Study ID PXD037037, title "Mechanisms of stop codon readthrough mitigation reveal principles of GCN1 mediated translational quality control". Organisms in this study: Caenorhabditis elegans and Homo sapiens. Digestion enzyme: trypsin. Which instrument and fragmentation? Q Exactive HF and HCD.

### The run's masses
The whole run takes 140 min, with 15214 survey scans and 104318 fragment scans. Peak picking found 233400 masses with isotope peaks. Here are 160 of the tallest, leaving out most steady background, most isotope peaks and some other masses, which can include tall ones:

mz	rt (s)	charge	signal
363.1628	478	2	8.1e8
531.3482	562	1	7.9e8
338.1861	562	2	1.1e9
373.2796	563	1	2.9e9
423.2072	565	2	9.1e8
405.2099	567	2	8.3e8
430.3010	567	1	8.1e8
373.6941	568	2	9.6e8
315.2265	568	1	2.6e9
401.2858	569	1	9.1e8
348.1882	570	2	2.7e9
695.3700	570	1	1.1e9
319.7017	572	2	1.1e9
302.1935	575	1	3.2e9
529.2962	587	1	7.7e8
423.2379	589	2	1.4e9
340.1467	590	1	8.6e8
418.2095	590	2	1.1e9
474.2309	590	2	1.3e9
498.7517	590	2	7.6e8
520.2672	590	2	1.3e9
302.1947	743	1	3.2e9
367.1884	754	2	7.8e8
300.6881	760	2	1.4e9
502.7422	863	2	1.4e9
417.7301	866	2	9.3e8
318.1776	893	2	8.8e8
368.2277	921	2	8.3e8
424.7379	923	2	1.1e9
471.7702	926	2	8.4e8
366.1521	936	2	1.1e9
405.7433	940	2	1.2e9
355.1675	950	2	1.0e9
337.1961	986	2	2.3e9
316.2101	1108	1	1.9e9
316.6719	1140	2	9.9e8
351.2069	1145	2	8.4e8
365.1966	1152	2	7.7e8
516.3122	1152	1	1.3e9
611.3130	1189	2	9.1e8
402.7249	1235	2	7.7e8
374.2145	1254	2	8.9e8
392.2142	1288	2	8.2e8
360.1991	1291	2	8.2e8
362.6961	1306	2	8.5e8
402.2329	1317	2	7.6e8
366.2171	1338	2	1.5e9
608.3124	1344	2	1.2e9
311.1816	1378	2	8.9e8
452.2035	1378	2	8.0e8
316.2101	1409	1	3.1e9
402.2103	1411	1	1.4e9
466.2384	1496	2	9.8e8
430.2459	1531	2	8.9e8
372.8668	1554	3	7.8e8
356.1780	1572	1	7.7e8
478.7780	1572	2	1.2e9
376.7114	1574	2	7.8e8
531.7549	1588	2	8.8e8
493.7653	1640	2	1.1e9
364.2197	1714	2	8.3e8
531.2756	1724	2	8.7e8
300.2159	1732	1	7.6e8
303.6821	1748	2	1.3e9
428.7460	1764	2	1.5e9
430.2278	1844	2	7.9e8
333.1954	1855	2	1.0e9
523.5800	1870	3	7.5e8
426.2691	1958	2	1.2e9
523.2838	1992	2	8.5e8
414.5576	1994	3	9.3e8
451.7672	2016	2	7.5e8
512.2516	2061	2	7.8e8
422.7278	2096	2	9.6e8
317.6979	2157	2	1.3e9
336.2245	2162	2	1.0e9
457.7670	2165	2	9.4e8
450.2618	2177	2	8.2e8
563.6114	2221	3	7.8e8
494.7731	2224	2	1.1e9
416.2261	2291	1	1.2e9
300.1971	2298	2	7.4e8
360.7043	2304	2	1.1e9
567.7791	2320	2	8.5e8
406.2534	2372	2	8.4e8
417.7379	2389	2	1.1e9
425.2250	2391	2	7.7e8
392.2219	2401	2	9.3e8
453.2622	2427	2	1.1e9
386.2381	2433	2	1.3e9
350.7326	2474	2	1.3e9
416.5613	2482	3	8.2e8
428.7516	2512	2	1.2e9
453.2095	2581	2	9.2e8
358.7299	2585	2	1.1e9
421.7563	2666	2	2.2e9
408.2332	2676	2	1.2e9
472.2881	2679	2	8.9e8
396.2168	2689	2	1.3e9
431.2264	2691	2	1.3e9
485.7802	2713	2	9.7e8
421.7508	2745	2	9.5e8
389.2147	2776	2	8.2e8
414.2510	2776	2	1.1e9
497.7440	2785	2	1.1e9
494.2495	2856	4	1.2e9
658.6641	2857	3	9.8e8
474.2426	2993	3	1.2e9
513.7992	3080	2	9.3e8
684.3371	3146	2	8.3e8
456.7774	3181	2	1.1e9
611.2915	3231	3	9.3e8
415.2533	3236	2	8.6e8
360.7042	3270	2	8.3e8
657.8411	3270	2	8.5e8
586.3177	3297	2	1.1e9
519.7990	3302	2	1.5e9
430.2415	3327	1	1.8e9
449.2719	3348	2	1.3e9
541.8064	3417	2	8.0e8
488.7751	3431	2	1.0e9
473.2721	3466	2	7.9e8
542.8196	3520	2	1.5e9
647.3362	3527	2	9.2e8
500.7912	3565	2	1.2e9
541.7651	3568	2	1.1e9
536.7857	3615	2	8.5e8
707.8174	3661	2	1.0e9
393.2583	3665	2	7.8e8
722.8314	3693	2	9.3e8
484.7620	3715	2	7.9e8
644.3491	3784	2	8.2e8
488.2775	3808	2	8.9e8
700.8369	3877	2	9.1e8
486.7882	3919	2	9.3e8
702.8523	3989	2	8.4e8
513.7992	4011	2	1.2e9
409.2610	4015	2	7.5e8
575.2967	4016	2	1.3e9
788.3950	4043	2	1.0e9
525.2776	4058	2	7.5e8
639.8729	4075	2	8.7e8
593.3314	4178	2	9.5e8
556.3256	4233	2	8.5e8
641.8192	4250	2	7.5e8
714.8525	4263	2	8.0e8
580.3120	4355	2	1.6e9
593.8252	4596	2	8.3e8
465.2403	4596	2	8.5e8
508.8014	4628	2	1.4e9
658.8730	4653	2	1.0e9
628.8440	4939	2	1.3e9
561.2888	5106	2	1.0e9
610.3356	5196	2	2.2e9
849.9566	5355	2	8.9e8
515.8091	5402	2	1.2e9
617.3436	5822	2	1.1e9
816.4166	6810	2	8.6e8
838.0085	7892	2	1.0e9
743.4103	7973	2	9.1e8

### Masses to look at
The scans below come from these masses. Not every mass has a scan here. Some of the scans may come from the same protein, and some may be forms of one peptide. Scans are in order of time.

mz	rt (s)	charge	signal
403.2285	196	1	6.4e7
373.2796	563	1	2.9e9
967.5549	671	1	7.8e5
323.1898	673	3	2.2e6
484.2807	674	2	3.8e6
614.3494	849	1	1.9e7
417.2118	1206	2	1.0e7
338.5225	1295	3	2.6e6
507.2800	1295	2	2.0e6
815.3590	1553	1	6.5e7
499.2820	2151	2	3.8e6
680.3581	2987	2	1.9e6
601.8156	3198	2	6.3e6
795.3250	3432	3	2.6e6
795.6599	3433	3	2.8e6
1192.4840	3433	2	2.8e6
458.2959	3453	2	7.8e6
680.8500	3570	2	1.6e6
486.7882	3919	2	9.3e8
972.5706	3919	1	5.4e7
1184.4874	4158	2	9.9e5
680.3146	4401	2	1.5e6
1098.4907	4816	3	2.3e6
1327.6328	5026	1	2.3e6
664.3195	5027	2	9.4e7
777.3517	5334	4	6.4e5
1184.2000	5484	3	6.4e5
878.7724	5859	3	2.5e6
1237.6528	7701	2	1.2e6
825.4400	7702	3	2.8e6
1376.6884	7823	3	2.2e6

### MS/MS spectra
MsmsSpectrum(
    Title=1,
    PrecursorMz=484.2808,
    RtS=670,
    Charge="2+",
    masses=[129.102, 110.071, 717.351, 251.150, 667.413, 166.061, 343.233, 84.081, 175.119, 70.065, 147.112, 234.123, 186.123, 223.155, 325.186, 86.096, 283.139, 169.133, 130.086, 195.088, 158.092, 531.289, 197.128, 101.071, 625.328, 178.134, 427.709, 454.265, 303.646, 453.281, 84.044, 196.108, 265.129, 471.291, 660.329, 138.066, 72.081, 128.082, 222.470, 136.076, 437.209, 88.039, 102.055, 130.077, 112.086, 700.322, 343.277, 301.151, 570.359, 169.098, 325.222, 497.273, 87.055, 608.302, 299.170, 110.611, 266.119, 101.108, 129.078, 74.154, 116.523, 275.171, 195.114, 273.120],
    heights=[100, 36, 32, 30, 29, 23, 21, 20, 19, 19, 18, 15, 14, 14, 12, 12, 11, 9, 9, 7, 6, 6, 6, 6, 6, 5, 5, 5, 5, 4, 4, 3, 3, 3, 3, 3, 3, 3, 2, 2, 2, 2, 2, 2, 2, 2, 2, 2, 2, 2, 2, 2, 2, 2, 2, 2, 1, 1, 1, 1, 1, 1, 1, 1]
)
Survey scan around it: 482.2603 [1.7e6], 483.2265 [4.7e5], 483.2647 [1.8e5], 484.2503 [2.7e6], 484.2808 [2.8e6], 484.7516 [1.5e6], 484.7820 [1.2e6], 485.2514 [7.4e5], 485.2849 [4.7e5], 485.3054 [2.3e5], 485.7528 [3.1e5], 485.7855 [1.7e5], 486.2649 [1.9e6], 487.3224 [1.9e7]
Putative peptide: DGKPVQPVK [0.99]
From: Zinc finger matrin-type protein 2 (ZMAT2, Q96NC0, Homo sapiens)
Labelled peaks: y1 at 147.112 | y3 at 343.233 | y4 at 471.291 | y5 at 570.359 | y6 at 667.413 | b3 at 301.151 | b5 at 497.273 | b6 at 625.328 | y1-H2O at 129.102 | y1-NH3 at 130.086 | y3-H2O at 325.222 | y4-H2O at 453.281 | y4-NH3 at 454.265 | b3-H2O at 283.139 | b6-NH3 at 608.302 | a1 at 88.039 | internal PVQ at 325.186 | Imm-P at 70.065 | Imm-V at 72.081 | Imm-Q-NH3 at 84.044 | Imm-K-NH3 at 84.081 | Imm-Q at 101.071 | Imm-K at 101.108

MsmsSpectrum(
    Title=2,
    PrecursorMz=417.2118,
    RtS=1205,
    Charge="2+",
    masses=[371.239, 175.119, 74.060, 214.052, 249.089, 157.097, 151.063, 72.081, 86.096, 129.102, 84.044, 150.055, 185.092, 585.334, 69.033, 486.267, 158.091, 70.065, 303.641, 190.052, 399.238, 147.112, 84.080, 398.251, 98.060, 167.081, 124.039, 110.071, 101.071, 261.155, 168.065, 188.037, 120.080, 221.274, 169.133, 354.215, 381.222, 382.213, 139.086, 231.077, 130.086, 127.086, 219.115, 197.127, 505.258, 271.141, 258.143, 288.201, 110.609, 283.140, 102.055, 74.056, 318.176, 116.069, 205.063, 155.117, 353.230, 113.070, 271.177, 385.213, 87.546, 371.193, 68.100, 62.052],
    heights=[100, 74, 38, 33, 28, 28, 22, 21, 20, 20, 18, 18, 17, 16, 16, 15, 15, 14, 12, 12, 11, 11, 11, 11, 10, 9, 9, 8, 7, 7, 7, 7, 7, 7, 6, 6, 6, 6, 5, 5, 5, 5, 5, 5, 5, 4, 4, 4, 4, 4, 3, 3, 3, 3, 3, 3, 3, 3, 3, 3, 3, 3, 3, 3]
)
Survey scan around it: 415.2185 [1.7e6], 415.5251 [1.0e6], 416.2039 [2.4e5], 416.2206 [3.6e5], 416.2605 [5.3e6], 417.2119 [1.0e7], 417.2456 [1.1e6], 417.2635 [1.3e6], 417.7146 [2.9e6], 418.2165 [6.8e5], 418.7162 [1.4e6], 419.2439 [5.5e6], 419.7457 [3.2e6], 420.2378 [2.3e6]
Putative peptide: TM[Oxidation]VDPVR [0.98]
From: Surfeit locus protein 1 (SURF1, Q15526, Homo sapiens)
Labelled peaks: y1 at 175.119 | y3 at 371.239 | y4 at 486.267 | y5 at 585.334 | b2 at 249.089 | y1-NH3 at 158.091 | y3-H2O at 353.230 | y3-NH3 at 354.215 | b2-CH4SO at 185.092 | b2-H2O at 231.077 | a1 at 74.060 | p-CH4SO^2 at 385.213 | internal PV-CO at 169.133 | internal PV at 197.127 | Imm-P at 70.065 | Imm-V at 72.081

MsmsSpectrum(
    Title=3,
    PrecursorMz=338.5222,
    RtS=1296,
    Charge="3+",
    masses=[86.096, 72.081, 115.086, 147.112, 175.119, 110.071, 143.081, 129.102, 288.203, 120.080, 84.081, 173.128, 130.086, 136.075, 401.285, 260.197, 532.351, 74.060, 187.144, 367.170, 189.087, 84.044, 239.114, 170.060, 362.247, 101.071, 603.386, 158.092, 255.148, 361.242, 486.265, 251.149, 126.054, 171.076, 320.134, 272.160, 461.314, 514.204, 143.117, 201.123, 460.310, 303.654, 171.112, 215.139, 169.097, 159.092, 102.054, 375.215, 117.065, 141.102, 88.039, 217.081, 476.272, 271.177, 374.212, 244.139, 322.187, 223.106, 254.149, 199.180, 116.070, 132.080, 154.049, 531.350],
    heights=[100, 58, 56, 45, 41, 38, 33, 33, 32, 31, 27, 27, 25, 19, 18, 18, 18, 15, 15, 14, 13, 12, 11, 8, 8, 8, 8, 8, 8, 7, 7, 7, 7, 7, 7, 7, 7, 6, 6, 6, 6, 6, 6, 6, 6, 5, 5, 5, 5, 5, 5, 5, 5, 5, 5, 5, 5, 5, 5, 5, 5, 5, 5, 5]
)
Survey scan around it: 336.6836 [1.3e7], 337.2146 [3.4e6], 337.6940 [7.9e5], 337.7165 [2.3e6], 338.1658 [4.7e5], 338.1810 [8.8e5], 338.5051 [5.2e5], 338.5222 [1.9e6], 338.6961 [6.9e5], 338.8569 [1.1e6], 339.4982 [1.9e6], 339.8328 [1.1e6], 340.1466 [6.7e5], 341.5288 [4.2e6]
Putative peptide: THQM[Oxidation]VLLR [0.99]
From: Nuclear pore complex protein Nup107 (NUP107, P57740, Homo sapiens)
Labelled peaks: y1 at 175.119 | y2 at 288.203 | y3 at 401.285 | b2 at 239.114 | b3 at 367.170 | b4 at 514.204 | y1-NH3 at 158.092 | y2-NH3 at 271.177 | a1 at 74.060 | Imm-V at 72.081 | Imm-Q-NH3 at 84.044 | Imm-L/I at 86.096 | Imm-Q at 101.071 | Imm-H at 110.071

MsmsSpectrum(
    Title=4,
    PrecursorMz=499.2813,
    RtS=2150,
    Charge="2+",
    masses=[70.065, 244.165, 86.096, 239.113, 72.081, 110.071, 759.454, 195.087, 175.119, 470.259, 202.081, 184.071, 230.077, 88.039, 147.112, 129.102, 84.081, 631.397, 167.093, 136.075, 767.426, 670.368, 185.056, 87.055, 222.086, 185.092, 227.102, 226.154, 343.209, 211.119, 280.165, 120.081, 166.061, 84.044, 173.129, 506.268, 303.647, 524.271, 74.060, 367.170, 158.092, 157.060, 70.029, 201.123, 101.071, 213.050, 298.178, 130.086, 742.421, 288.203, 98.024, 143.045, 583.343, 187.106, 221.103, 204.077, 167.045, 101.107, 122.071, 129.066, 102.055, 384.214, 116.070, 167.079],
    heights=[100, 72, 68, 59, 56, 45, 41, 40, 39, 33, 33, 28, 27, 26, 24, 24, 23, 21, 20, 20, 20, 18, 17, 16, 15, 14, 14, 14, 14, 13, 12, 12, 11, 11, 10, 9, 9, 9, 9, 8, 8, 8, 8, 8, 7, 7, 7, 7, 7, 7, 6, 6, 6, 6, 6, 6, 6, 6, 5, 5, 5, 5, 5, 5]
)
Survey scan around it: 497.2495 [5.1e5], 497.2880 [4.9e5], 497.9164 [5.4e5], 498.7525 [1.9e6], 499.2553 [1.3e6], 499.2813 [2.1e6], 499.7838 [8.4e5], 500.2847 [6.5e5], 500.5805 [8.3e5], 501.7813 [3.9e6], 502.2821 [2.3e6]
Relative to scan 3, this peptide measures about 16.00 Da lighter. The peaks in common include that scan's b2, b3, y1 and y2.
Putative peptide: THQMVLLR [0.99]
From: Nuclear pore complex protein Nup107 (NUP107, P57740, Homo sapiens)
Labelled peaks: y1 at 175.119 | y2 at 288.203 | y5 at 631.397 | y6 at 759.454 | b2 at 239.113 | b3 at 367.170 | y1-NH3 at 158.092 | y6-NH3 at 742.421 | b2-H2O at 221.103 | a1 at 74.060 | a2 at 211.119 | Imm-V at 72.081 | Imm-Q-NH3 at 84.044 | Imm-L/I at 86.096 | Imm-Q at 101.071 | Imm-H at 110.071

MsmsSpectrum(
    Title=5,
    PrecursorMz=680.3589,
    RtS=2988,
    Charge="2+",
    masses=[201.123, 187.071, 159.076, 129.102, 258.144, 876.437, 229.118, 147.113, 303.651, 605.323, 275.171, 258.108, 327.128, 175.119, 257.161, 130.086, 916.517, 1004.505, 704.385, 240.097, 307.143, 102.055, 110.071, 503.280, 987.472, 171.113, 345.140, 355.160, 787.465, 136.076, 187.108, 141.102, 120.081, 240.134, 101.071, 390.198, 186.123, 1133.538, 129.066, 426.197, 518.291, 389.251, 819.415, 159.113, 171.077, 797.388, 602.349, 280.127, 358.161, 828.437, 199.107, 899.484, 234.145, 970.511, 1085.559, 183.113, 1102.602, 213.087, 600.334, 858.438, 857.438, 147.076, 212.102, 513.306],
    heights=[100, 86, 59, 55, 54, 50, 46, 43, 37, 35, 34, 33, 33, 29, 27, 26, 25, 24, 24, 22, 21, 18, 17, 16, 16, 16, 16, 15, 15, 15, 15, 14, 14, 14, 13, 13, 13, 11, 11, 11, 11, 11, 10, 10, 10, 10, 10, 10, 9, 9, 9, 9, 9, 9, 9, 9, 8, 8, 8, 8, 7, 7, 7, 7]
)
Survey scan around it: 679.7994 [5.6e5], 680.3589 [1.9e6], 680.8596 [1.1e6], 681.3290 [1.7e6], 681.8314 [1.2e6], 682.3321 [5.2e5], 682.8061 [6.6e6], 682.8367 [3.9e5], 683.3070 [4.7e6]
Putative peptide: DAASVEK[Carbamidomethyl]VLDQK [0.90]
From: Heterogeneous nuclear ribonucleoprotein A/B (HNRNPAB, Q99729, Homo sapiens)
Labelled peaks: y1 at 147.113 | y2 at 275.171 | y3 at 390.198 | y4 at 503.280 | y5 at 602.349 | y6 at 787.465 | y7 at 916.517 | y9 at 1102.602 | b2 at 187.071 | b3 at 258.108 | b4 at 345.140 | b8 at 857.438 | b9 at 970.511 | b10 at 1085.559 | y1-H2O at 129.102 | y1-NH3 at 130.086 | y2-H2O at 257.161 | y2-NH3 at 258.144 | y7-NH3 at 899.484 | b3-H2O at 240.097 | b4-H2O at 327.128 | b5-H2O at 426.197 | a2 at 159.076 | internal VEK[Carbamidomethyl]V at 513.306 | Imm-Q at 101.071 | Imm-E at 102.055 | b8 isotope at 858.438

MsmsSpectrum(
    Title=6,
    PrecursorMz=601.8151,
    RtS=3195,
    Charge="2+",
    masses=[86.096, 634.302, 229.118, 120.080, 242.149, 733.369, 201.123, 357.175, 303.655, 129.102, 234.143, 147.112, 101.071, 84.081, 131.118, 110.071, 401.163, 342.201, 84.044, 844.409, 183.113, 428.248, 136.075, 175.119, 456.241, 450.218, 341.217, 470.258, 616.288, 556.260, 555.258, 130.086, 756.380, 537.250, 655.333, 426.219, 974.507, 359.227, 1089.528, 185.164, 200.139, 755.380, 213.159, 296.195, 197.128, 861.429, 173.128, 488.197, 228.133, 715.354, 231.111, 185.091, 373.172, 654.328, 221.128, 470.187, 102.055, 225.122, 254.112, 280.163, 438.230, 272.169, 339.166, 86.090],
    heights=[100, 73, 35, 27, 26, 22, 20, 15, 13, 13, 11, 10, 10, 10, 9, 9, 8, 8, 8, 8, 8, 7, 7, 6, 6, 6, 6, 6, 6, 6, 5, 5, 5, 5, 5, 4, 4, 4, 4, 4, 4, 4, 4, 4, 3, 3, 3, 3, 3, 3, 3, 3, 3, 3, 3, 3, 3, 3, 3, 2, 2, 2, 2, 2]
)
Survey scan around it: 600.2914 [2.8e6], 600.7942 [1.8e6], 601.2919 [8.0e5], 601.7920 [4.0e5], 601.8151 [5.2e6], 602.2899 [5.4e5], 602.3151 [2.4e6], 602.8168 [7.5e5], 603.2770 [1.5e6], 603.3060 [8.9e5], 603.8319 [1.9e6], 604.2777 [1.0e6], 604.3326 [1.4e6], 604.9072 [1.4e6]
Putative peptide: IDLQVPSSESK [0.99]
From: RNA polymerase-associated protein RTF1 homolog (RTF1, Q92541, Homo sapiens)
Labelled peaks: y1 at 147.112 | y2 at 234.143 | y4 at 450.218 | y5 at 537.250 | y6 at 634.302 | y7 at 733.369 | y8 at 861.429 | y9 at 974.507 | y10 at 1089.528 | b2 at 229.118 | b3 at 342.201 | b4 at 470.258 | y1-H2O at 129.102 | y1-NH3 at 130.086 | y6-H2O at 616.288 | y7-H2O at 715.354 | y8-NH3 at 844.409 | a2 at 201.123 | internal PS at 185.091 | internal VP at 197.128 | internal QV-CO at 200.139 | internal QV at 228.133 | internal LQ at 242.149 | internal LQV at 341.217 | internal DLQ at 357.175 | internal PSSE at 401.163 | internal DLQV at 456.241 | internal PSSES at 488.197 | Imm-E-H2O at 84.044 | Imm-K-NH3 at 84.081 | Imm-L/I at 86.096 | Imm-Q at 101.071 | Imm-E at 102.055

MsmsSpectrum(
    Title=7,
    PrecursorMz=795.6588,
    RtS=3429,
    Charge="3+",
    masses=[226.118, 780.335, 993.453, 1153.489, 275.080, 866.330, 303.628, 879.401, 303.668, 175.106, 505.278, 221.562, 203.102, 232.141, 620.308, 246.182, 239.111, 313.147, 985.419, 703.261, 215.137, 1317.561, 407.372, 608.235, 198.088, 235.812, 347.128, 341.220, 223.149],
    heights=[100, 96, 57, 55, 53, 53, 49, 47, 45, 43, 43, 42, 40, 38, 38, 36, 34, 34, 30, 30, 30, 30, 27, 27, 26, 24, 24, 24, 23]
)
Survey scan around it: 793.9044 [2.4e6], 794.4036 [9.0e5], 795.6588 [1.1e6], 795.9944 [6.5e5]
Putative peptide: TTPQSEM[Oxidation]GGYYC[Carbamidomethyl]NVC[Carbamidomethyl]DC[Carbamidomethyl]VVK isolated at M+1 [0.90]
From: Zinc finger matrin-type protein 2 (ZMAT2, Q96NC0, Homo sapiens)
Labelled peaks: y2 at 246.182 | y4 at 505.278 | y5 at 620.308 | y6 at 780.335 | y7 at 879.401 | y8 at 993.453 | y9 at 1153.489 | b2 at 203.102 | a2 at 175.106 | internal PQS at 313.147

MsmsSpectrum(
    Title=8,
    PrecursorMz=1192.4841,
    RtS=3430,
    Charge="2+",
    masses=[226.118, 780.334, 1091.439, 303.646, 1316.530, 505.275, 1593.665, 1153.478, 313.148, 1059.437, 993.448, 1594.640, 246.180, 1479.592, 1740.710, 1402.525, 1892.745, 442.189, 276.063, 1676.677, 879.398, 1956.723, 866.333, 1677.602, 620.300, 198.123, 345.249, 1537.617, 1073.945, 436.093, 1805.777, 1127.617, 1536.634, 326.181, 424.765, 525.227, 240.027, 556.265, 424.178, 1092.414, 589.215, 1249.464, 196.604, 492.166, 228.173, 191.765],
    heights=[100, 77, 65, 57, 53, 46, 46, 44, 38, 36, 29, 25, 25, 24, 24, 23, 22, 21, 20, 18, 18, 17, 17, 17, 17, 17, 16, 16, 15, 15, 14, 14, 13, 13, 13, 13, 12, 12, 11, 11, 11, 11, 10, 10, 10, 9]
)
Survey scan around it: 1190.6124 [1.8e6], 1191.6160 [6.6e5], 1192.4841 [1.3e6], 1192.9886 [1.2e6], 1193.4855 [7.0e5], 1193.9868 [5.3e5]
Putative peptide: TTPQSEM[Oxidation]GGYYC[Carbamidomethyl]NVC[Carbamidomethyl]DC[Carbamidomethyl]VVK [0.99]
From: Zinc finger matrin-type protein 2 (ZMAT2, Q96NC0, Homo sapiens)
Labelled peaks: y2 at 246.180 | y3 at 345.249 | y4 at 505.275 | y5 at 620.300 | y6 at 780.334 | y7 at 879.398 | y8 at 993.448 | y9 at 1153.478 | y10 at 1316.530 | y11 at 1479.592 | y12 at 1536.634 | y13 at 1593.665 | y14 at 1740.710 | y16 at 1956.723 | y18^2 at 1091.439 | y14-CH4SO at 1676.677 | y16-CH4SO at 1892.745 | y18-CH4SO^2 at 1059.437 | internal PQ-CO at 198.123 | internal PQ at 226.118 | internal C[Carbamidomethyl]D at 276.063 | internal PQS at 313.148 | internal C[Carbamidomethyl]DC[Carbamidomethyl] at 436.093 | internal PQSE at 442.189

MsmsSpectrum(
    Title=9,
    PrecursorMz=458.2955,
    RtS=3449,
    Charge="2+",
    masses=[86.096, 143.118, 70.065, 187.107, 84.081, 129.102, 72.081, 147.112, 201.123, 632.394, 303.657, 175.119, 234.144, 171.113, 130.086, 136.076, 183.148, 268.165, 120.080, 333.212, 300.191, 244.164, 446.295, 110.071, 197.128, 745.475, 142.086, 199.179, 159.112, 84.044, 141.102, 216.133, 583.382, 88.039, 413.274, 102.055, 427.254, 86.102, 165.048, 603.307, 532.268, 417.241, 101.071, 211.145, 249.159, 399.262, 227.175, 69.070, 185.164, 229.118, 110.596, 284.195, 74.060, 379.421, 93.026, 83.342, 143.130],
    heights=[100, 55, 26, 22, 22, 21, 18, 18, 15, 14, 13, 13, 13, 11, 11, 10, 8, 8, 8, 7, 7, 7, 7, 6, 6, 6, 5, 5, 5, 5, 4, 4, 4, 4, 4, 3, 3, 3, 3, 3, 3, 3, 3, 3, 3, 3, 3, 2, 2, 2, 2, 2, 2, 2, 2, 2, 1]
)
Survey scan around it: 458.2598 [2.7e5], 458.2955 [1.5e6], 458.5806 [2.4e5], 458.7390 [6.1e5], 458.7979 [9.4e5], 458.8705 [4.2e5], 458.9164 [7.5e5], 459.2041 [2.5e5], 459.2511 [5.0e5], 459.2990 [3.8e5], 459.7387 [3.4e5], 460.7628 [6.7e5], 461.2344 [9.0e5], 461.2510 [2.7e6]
Putative peptide: GLIK[Carboxymethyl]LVSK [0.75]
From: Small ribosomal subunit protein eS25 (RPS25, P62851, Homo sapiens), if the peptide is right
Labelled peaks: y1 at 147.112 | y2 at 234.144 | y3 at 333.212 | y4 at 446.295 | y5 at 632.394 | y6 at 745.475 | b2 at 171.113 | b3 at 284.195 | b5 at 583.382 | y1-H2O at 129.102 | y1-NH3 at 130.086 | y2-H2O at 216.133 | a2 at 143.118 | internal VS-CO at 159.112 | internal VS at 187.107 | internal LI-CO at 199.179 | internal LI at 227.175 | internal IK[Carboxymethyl] at 300.191 | internal LIK[Carboxymethyl] at 413.274 | Imm-V at 72.081 | Imm-K-NH3 at 84.081 | Imm-L/I at 86.096

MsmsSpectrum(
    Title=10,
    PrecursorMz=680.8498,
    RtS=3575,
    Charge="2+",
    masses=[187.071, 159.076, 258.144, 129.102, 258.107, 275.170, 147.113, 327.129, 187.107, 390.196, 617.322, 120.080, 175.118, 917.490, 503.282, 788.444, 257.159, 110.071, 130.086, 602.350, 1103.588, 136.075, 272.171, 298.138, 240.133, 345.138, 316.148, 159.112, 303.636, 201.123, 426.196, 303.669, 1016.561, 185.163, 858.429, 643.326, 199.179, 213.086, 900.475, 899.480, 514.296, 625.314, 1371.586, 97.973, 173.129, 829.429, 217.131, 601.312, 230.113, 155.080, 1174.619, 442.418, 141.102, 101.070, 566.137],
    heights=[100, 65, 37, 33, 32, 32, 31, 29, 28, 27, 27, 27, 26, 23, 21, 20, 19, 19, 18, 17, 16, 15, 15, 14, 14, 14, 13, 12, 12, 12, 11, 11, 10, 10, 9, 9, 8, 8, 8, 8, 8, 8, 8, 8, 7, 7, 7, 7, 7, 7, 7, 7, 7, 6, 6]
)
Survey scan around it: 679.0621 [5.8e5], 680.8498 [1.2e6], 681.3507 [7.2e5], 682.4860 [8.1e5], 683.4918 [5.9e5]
Against scan 5, this peptide measures about 0.98 Da heavier. Recurring here: scan 5's b2, b3, b4, y1, y2, y3, y4 and y5. Shifted by that mass: that scan's b8 to 858.429, y6 to 788.444, y7 to 917.490, y9 to 1103.588.
Putative peptide: DAASVEK[Carboxymethyl]VLDQK [0.75]
From: Heterogeneous nuclear ribonucleoprotein A/B (HNRNPAB, Q99729, Homo sapiens), if the peptide is right
Labelled peaks: y1 at 147.113 | y2 at 275.170 | y3 at 390.196 | y4 at 503.282 | y5 at 602.350 | y6 at 788.444 | y7 at 917.490 | y8 at 1016.561 | y9 at 1103.588 | y10 at 1174.619 | b2 at 187.071 | b3 at 258.107 | b4 at 345.138 | b8 at 858.429 | y1-H2O at 129.102 | y1-NH3 at 130.086 | y2-H2O at 257.159 | y2-NH3 at 258.144 | y7-H2O at 899.480 | y7-NH3 at 900.475 | b4-H2O at 327.129 | b5-H2O at 426.196 | a2 at 159.076 | a3 at 230.113 | internal SV-CO at 159.112 | internal SV at 187.107 | internal EK[Carboxymethyl]-H2O at 298.138 | internal EK[Carboxymethyl] at 316.148 | Imm-Q at 101.070

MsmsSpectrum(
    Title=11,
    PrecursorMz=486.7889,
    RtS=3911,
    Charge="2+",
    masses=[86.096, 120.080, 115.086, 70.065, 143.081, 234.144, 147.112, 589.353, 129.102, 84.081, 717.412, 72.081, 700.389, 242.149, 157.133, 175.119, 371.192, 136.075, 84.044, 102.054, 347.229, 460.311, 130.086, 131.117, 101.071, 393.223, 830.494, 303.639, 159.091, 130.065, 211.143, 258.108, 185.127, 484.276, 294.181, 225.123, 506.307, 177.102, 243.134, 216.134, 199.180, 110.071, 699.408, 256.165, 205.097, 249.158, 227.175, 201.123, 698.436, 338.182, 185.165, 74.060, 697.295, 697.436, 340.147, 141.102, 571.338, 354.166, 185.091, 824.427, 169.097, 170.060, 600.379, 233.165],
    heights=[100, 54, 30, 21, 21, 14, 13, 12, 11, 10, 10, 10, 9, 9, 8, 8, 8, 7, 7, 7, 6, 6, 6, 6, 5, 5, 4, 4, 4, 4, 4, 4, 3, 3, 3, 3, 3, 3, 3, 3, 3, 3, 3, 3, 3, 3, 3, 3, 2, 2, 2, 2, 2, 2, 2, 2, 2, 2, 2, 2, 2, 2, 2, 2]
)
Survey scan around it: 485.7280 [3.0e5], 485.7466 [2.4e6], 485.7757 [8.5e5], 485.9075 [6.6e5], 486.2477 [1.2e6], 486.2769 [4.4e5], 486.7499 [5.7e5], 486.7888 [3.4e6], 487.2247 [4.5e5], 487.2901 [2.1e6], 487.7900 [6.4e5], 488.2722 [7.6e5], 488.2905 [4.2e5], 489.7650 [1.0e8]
Putative peptide: AALQELLSK [0.99]
From: Small ribosomal subunit protein eS25 (RPS25, P62851, Homo sapiens)
Labelled peaks: y1 at 147.112 | y2 at 234.144 | y3 at 347.229 | y4 at 460.311 | y5 at 589.353 | y6 at 717.412 | y7 at 830.494 | b2 at 143.081 | b3 at 256.165 | y1-H2O at 129.102 | y1-NH3 at 130.086 | y2-H2O at 216.134 | y5-H2O at 571.338 | y6-H2O at 699.408 | y6-NH3 at 700.389 | a2 at 115.086 | internal AL-CO at 157.133 | internal AL at 185.127 | internal LL-CO at 199.180 | internal LS at 201.123 | internal EL-H2O at 225.123 | internal LL at 227.175 | internal LQ at 242.149 | internal EL at 243.134 | internal QE at 258.108 | internal LQE at 371.192 | internal LQEL at 484.276 | Imm-E-H2O at 84.044 | Imm-K-NH3 at 84.081 | Imm-L/I at 86.096 | Imm-Q at 101.071 | Imm-E at 102.054

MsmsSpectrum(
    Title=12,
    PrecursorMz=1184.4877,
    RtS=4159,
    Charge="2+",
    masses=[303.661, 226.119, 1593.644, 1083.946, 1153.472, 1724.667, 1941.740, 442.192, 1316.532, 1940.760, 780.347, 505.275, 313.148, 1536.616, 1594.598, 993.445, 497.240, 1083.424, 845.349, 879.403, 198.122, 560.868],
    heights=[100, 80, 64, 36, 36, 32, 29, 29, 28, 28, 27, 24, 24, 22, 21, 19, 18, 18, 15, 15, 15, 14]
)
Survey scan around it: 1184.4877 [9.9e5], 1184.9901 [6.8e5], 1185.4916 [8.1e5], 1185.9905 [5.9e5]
Compared with scan 8, this peptide measures about 15.99 Da lighter. The peaks in common include that scan's y4, y6, y7, y8, y9, y10, y12 and y13. Shifted by that mass, divided by the ion's charge: scan 8's y16 to 1940.760, y18^2 to 1083.424.
Putative peptide: TTPQSEMGGYYC[Carbamidomethyl]NVC[Carbamidomethyl]DC[Carbamidomethyl]VVK [0.99]
From: Zinc finger matrin-type protein 2 (ZMAT2, Q96NC0, Homo sapiens)
Labelled peaks: y4 at 505.275 | y6 at 780.347 | y7 at 879.403 | y8 at 993.445 | y9 at 1153.472 | y10 at 1316.532 | y12 at 1536.616 | y13 at 1593.644 | y14 at 1724.667 | y16 at 1940.760 | y18^2 at 1083.424 | b5-H2O at 497.240 | internal PQ-CO at 198.122 | internal PQ at 226.119 | internal PQS at 313.148 | internal PQSE at 442.192

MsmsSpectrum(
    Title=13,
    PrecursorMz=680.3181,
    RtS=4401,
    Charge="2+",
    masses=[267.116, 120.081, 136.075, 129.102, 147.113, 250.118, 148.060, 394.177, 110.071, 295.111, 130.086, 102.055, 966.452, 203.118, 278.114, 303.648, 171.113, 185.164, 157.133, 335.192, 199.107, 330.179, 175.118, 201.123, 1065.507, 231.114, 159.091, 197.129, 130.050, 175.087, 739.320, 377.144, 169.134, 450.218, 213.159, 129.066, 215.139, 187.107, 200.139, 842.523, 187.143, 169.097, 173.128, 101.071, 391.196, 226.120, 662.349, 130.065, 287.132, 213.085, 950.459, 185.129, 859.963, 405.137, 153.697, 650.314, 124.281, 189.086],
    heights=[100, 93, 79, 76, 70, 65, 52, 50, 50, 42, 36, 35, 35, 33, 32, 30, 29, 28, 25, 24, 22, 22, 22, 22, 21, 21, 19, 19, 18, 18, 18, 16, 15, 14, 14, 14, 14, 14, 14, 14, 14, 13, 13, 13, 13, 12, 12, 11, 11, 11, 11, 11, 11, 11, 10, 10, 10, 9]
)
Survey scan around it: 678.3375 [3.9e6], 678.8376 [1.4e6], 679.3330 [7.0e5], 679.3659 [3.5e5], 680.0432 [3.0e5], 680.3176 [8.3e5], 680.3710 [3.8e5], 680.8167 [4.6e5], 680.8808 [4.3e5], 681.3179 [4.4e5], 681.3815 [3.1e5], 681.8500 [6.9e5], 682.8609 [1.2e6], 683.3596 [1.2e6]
Putative peptide: M[Oxidation]FVGGLSW[Oxidation]DTSK [0.55]
From: Heterogeneous nuclear ribonucleoprotein A/B (HNRNPAB, Q99729, Homo sapiens), if the peptide is right
Labelled peaks: y1 at 147.113 | y3 at 335.192 | y4 at 450.218 | y6 at 739.320 | y9 at 966.452 | y10 at 1065.507 | b2 at 295.111 | b3 at 394.177 | y1-H2O at 129.102 | y1-NH3 at 130.086 | b2-CH4SO at 231.114 | b3-CH4SO at 330.179 | a2 at 267.116 | internal SW[Oxidation]D at 405.137 | Imm-F at 120.081 | Imm-W at 159.091

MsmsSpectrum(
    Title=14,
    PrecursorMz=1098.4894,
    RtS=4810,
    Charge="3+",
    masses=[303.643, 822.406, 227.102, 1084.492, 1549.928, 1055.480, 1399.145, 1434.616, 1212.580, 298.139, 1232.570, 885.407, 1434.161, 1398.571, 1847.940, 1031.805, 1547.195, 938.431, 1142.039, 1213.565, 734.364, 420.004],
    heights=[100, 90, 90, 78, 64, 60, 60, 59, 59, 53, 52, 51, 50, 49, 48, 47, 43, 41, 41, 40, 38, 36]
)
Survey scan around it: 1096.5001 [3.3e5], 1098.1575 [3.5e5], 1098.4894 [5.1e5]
Putative peptide: AEPEAGEEQAGDDRDSGGPVLQFDYEAVANR isolated at M+1 [0.20] or AEPEAGEEQAGDDRDSGGPVLQ[Deamidated]FDYEAVANR [0.15]
From: Ribosomal RNA processing protein 1 homolog A (RRP1, P56182, Homo sapiens), if the peptide is right
Labelled peaks (first sequence): y7 at 822.406 | y9 at 1084.492 | y10 at 1212.580 | b3 at 298.139

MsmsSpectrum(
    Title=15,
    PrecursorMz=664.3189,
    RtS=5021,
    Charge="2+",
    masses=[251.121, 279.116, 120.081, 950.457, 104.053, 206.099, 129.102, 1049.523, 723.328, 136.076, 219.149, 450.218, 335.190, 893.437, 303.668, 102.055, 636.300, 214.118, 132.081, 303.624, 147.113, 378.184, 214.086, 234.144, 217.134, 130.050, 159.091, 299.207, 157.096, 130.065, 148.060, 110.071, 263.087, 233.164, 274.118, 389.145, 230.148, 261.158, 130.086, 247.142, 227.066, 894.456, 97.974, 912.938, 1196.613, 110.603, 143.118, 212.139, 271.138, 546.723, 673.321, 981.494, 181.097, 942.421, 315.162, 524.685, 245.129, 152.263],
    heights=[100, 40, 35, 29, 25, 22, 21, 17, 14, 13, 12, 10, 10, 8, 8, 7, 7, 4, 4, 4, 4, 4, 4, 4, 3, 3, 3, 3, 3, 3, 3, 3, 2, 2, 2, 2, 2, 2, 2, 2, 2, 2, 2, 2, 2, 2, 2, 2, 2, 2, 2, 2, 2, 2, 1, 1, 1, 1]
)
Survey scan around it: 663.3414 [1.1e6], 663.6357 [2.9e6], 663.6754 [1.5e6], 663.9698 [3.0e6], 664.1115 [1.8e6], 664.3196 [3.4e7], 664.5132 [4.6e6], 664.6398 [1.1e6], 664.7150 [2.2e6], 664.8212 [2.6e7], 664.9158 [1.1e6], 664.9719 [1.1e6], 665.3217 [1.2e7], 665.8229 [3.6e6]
Putative peptide: MFVGGLSWDTSK [0.99]
From: Heterogeneous nuclear ribonucleoprotein A/B (HNRNPAB, Q99729, Homo sapiens)
Labelled peaks: y1 at 147.113 | y2 at 234.144 | y3 at 335.190 | y4 at 450.218 | y5 at 636.300 | y6 at 723.328 | y8 at 893.437 | y9 at 950.457 | y10 at 1049.523 | b2 at 279.116 | b3 at 378.184 | y1-H2O at 129.102 | y1-NH3 at 130.086 | a2 at 251.121 | internal VG at 157.096 | internal VGG at 214.118 | internal FV-CO at 219.149 | internal FV at 247.142 | internal SW at 274.118 | internal SWD at 389.145 | Imm-M at 104.053 | Imm-F at 120.081 | Imm-W at 159.091

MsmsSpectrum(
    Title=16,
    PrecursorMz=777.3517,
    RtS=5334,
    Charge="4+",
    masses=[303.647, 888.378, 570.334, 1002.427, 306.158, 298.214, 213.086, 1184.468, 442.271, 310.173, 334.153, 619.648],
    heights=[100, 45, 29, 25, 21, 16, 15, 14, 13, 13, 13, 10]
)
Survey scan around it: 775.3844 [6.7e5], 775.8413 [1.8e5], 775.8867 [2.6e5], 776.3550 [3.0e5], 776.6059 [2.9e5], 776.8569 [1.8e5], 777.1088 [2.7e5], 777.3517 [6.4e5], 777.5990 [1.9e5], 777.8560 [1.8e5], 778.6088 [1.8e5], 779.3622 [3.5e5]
Putative peptide: unassigned

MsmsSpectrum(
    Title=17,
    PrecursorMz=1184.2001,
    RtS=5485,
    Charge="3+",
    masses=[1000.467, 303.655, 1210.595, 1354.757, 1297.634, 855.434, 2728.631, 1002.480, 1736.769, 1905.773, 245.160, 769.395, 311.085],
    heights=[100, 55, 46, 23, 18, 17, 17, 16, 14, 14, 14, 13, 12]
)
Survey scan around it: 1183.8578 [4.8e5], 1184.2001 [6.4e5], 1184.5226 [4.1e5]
Putative peptide: IPQDSIAEIYNQC[Carbamidomethyl]EEQGM[Oxidation]ESPLPAEDDNAIR isolated at M+2 [0.55]
From: Nuclear pore complex protein Nup107 (NUP107, P57740, Homo sapiens), if the peptide is right
Labelled peaks: y9 at 1000.467 | y11 at 1210.595 | y12 at 1297.634

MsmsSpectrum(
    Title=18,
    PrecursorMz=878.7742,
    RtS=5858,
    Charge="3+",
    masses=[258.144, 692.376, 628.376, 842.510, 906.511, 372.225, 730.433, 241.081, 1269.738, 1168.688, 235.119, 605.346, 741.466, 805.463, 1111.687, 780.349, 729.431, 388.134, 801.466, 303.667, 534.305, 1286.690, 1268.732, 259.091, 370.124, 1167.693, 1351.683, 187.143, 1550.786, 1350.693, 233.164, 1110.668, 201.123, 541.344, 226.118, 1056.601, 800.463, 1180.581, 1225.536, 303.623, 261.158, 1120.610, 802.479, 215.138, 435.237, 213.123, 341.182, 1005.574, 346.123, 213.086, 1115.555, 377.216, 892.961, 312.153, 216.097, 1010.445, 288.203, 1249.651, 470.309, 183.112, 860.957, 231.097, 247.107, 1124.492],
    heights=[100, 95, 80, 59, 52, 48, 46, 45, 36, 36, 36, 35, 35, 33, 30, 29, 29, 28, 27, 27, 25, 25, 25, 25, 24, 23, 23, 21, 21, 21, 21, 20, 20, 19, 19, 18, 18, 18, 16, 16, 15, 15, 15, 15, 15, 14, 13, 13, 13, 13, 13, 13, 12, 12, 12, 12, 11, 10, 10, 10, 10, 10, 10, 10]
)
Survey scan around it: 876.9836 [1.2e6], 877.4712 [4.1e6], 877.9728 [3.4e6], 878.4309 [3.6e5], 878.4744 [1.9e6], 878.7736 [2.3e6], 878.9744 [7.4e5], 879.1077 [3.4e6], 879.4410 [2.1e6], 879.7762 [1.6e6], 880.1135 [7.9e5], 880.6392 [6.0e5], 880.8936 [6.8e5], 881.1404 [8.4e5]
Putative peptide: SGLFTNTEPHSITEDVTISAVM[Oxidation]LR [0.99]
From: Nuclear pore complex protein Nup107 (NUP107, P57740, Homo sapiens)
Labelled peaks: y2 at 288.203 | y3 at 435.237 | y4 at 534.305 | y5 at 605.346 | y6 at 692.376 | y7 at 805.463 | y8 at 906.511 | y9 at 1005.574 | y10 at 1120.610 | y11 at 1249.651 | y12 at 1350.693 | y14 at 1550.786 | y16^2 at 892.961 | y20^2 at 1115.555 | b3 at 258.144 | y4-CH4SO at 470.309 | y5-CH4SO at 541.344 | y6-CH4SO at 628.376 | y7-CH4SO at 741.466 | y8-CH4SO at 842.510 | y10-CH4SO at 1056.601 | y12-CH4SO at 1286.690 | y21-NH3^2 at 1180.581 | internal TED at 346.123
Apparently also in the isolation window: EEEVTGPVIAPLFPQK/2 at m/z 877.47, with b2 at 259.091 | y3 at 372.225 | b3 at 388.134 | y6 at 729.431 | y7 at 800.463

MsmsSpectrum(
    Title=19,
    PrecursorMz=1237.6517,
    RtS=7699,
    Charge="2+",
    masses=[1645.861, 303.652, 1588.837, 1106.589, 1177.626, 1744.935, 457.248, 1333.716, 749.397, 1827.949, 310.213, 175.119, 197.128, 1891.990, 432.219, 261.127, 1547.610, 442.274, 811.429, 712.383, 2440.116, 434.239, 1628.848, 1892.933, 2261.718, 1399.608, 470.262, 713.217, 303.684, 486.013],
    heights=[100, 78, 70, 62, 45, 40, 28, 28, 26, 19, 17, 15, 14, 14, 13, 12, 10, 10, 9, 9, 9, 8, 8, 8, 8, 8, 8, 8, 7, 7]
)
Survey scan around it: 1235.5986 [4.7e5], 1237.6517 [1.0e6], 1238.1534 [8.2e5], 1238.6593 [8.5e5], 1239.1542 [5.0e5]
Putative peptide: ATTPVIM[Oxidation]VGPGTGVAPFIGFIQER [0.90]
From: NADPH--cytochrome P450 reductase (POR, P16435, Homo sapiens)
Labelled peaks: y1 at 175.119 | y3 at 432.219 | y6 at 749.397 | y9 at 1106.589 | y10 at 1177.626 | y12 at 1333.716 | y15 at 1588.837 | y16 at 1645.861 | y17 at 1744.935 | y18 at 1891.990 | b5 at 470.262 | y16-NH3 at 1628.848 | b7-H2O at 712.383 | b8-H2O at 811.429 | internal PV at 197.128 | internal IM[Oxidation] at 261.127 | internal PVI at 310.213 | internal PVIM[Oxidation] at 457.248

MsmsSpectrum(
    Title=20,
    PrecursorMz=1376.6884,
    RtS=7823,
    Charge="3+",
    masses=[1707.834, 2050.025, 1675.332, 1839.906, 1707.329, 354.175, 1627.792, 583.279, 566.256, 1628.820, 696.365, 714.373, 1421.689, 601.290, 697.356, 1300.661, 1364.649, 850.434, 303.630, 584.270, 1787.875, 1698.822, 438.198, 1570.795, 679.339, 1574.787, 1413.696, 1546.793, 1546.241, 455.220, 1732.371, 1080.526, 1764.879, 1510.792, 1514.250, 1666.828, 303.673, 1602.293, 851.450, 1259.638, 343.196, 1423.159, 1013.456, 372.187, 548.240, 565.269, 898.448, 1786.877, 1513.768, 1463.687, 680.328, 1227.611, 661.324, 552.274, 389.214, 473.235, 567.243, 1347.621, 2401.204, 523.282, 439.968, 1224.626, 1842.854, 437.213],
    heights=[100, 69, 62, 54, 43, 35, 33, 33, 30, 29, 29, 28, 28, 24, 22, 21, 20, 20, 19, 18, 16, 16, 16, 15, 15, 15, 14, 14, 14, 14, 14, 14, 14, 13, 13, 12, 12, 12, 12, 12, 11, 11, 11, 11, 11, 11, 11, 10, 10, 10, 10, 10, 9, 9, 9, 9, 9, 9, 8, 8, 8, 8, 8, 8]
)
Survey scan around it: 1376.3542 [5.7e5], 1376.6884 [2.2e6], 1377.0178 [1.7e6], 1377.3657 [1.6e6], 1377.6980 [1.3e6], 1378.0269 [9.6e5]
Putative peptide: NGSITQIPILTM[Oxidation]PNDDITHPIPDLTGYITEGQIYVDR isolated at M+1 [0.90]
From: V-type proton ATPase subunit B, brain isoform (ATP6V1B2, P21281, Homo sapiens)
Labelled peaks: y3 at 389.214 | y4 at 552.274 | y7 at 850.434 | y9 at 1080.526 | y12 at 1413.696 | y18 at 2050.025 | y21 at 2401.204 | y25^2 at 1421.689 | y28^2 at 1602.293 | y30^2 at 1707.329 | b4 at 372.187 | b5 at 473.235 | b6 at 601.290 | b7 at 714.373 | b17 at 1839.906 | b29^2 at 1574.787 | y24-NH3^2 at 1364.649 | y30-CH4SO^2 at 1675.332 | y30-NH3^2 at 1698.822 | b4-H2O at 354.175 | b5-H2O at 455.220 | b6-H2O at 583.279 | b6-NH3 at 584.270 | b7-H2O at 696.365 | b7-NH3 at 697.356 | internal ITQ at 343.196 | y30^2 isotope at 1707.834

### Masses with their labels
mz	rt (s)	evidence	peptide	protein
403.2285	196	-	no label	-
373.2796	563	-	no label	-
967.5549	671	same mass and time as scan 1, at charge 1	DGKPVQPVK	ZMAT2
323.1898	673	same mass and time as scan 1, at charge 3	DGKPVQPVK	ZMAT2
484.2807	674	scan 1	DGKPVQPVK	ZMAT2
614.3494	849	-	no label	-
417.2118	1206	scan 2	TM[Oxidation]VDPVR	SURF1
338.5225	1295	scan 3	THQM[Oxidation]VLLR	NUP107
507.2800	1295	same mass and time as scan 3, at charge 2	THQM[Oxidation]VLLR	NUP107
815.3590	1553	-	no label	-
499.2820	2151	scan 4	THQMVLLR	NUP107
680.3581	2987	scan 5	DAASVEK[Carbamidomethyl]VLDQK	HNRNPAB
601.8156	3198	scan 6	IDLQVPSSESK	RTF1
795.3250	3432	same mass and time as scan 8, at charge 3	TTPQSEM[Oxidation]GGYYC[Carbamidomethyl]NVC[Carbamidomethyl]DC[Carbamidomethyl]VVK	ZMAT2
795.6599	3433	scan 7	TTPQSEM[Oxidation]GGYYC[Carbamidomethyl]NVC[Carbamidomethyl]DC[Carbamidomethyl]VVK isolated at M+1	ZMAT2
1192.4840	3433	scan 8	TTPQSEM[Oxidation]GGYYC[Carbamidomethyl]NVC[Carbamidomethyl]DC[Carbamidomethyl]VVK	ZMAT2
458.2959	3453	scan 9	GLIK[Carboxymethyl]LVSK (uncertain)	RPS25, if the peptide is right
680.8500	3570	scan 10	DAASVEK[Carboxymethyl]VLDQK (uncertain)	HNRNPAB, if the peptide is right
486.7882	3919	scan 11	AALQELLSK	RPS25
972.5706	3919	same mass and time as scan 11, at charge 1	AALQELLSK	RPS25
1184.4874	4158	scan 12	TTPQSEMGGYYC[Carbamidomethyl]NVC[Carbamidomethyl]DC[Carbamidomethyl]VVK	ZMAT2
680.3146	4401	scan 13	M[Oxidation]FVGGLSW[Oxidation]DTSK (uncertain)	HNRNPAB, if the peptide is right
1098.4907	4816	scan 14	AEPEAGEEQAGDDRDSGGPVLQFDYEAVANR isolated at M+1 (only a guess)	RRP1, if the peptide is right
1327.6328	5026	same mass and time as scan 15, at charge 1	MFVGGLSWDTSK	HNRNPAB
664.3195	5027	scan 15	MFVGGLSWDTSK	HNRNPAB
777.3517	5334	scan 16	no label	-
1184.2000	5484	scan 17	IPQDSIAEIYNQC[Carbamidomethyl]EEQGM[Oxidation]ESPLPAEDDNAIR isolated at M+2 (uncertain)	NUP107, if the peptide is right
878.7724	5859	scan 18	SGLFTNTEPHSITEDVTISAVM[Oxidation]LR	NUP107
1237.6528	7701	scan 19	ATTPVIM[Oxidation]VGPGTGVAPFIGFIQER	POR
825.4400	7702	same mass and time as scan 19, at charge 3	ATTPVIM[Oxidation]VGPGTGVAPFIGFIQER	POR
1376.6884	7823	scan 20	NGSITQIPILTM[Oxidation]PNDDITHPIPDLTGYITEGQIYVDR isolated at M+1	ATP6V1B2

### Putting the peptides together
- Scans 1, 7, 8 and 12: 2 peptides of Zinc finger matrin-type protein 2 (ZMAT2, Q96NC0, Homo sapiens). These scans cover residues 37-45 and 71-90 of its 199 residues.
- Scans 3, 4 and 18: 2 peptides of Nuclear pore complex protein Nup107 (NUP107, P57740, Homo sapiens). These scans cover residues 119-142 and 843-850 of its 925 residues. Scan 17 may belong here too.
- Scans 5 and 15: 2 peptides of Heterogeneous nuclear ribonucleoprotein A/B (HNRNPAB, Q99729, Homo sapiens). These scans cover residues 71-82 and 119-130 of its 332 residues. Scans 10 and 13 may belong here too.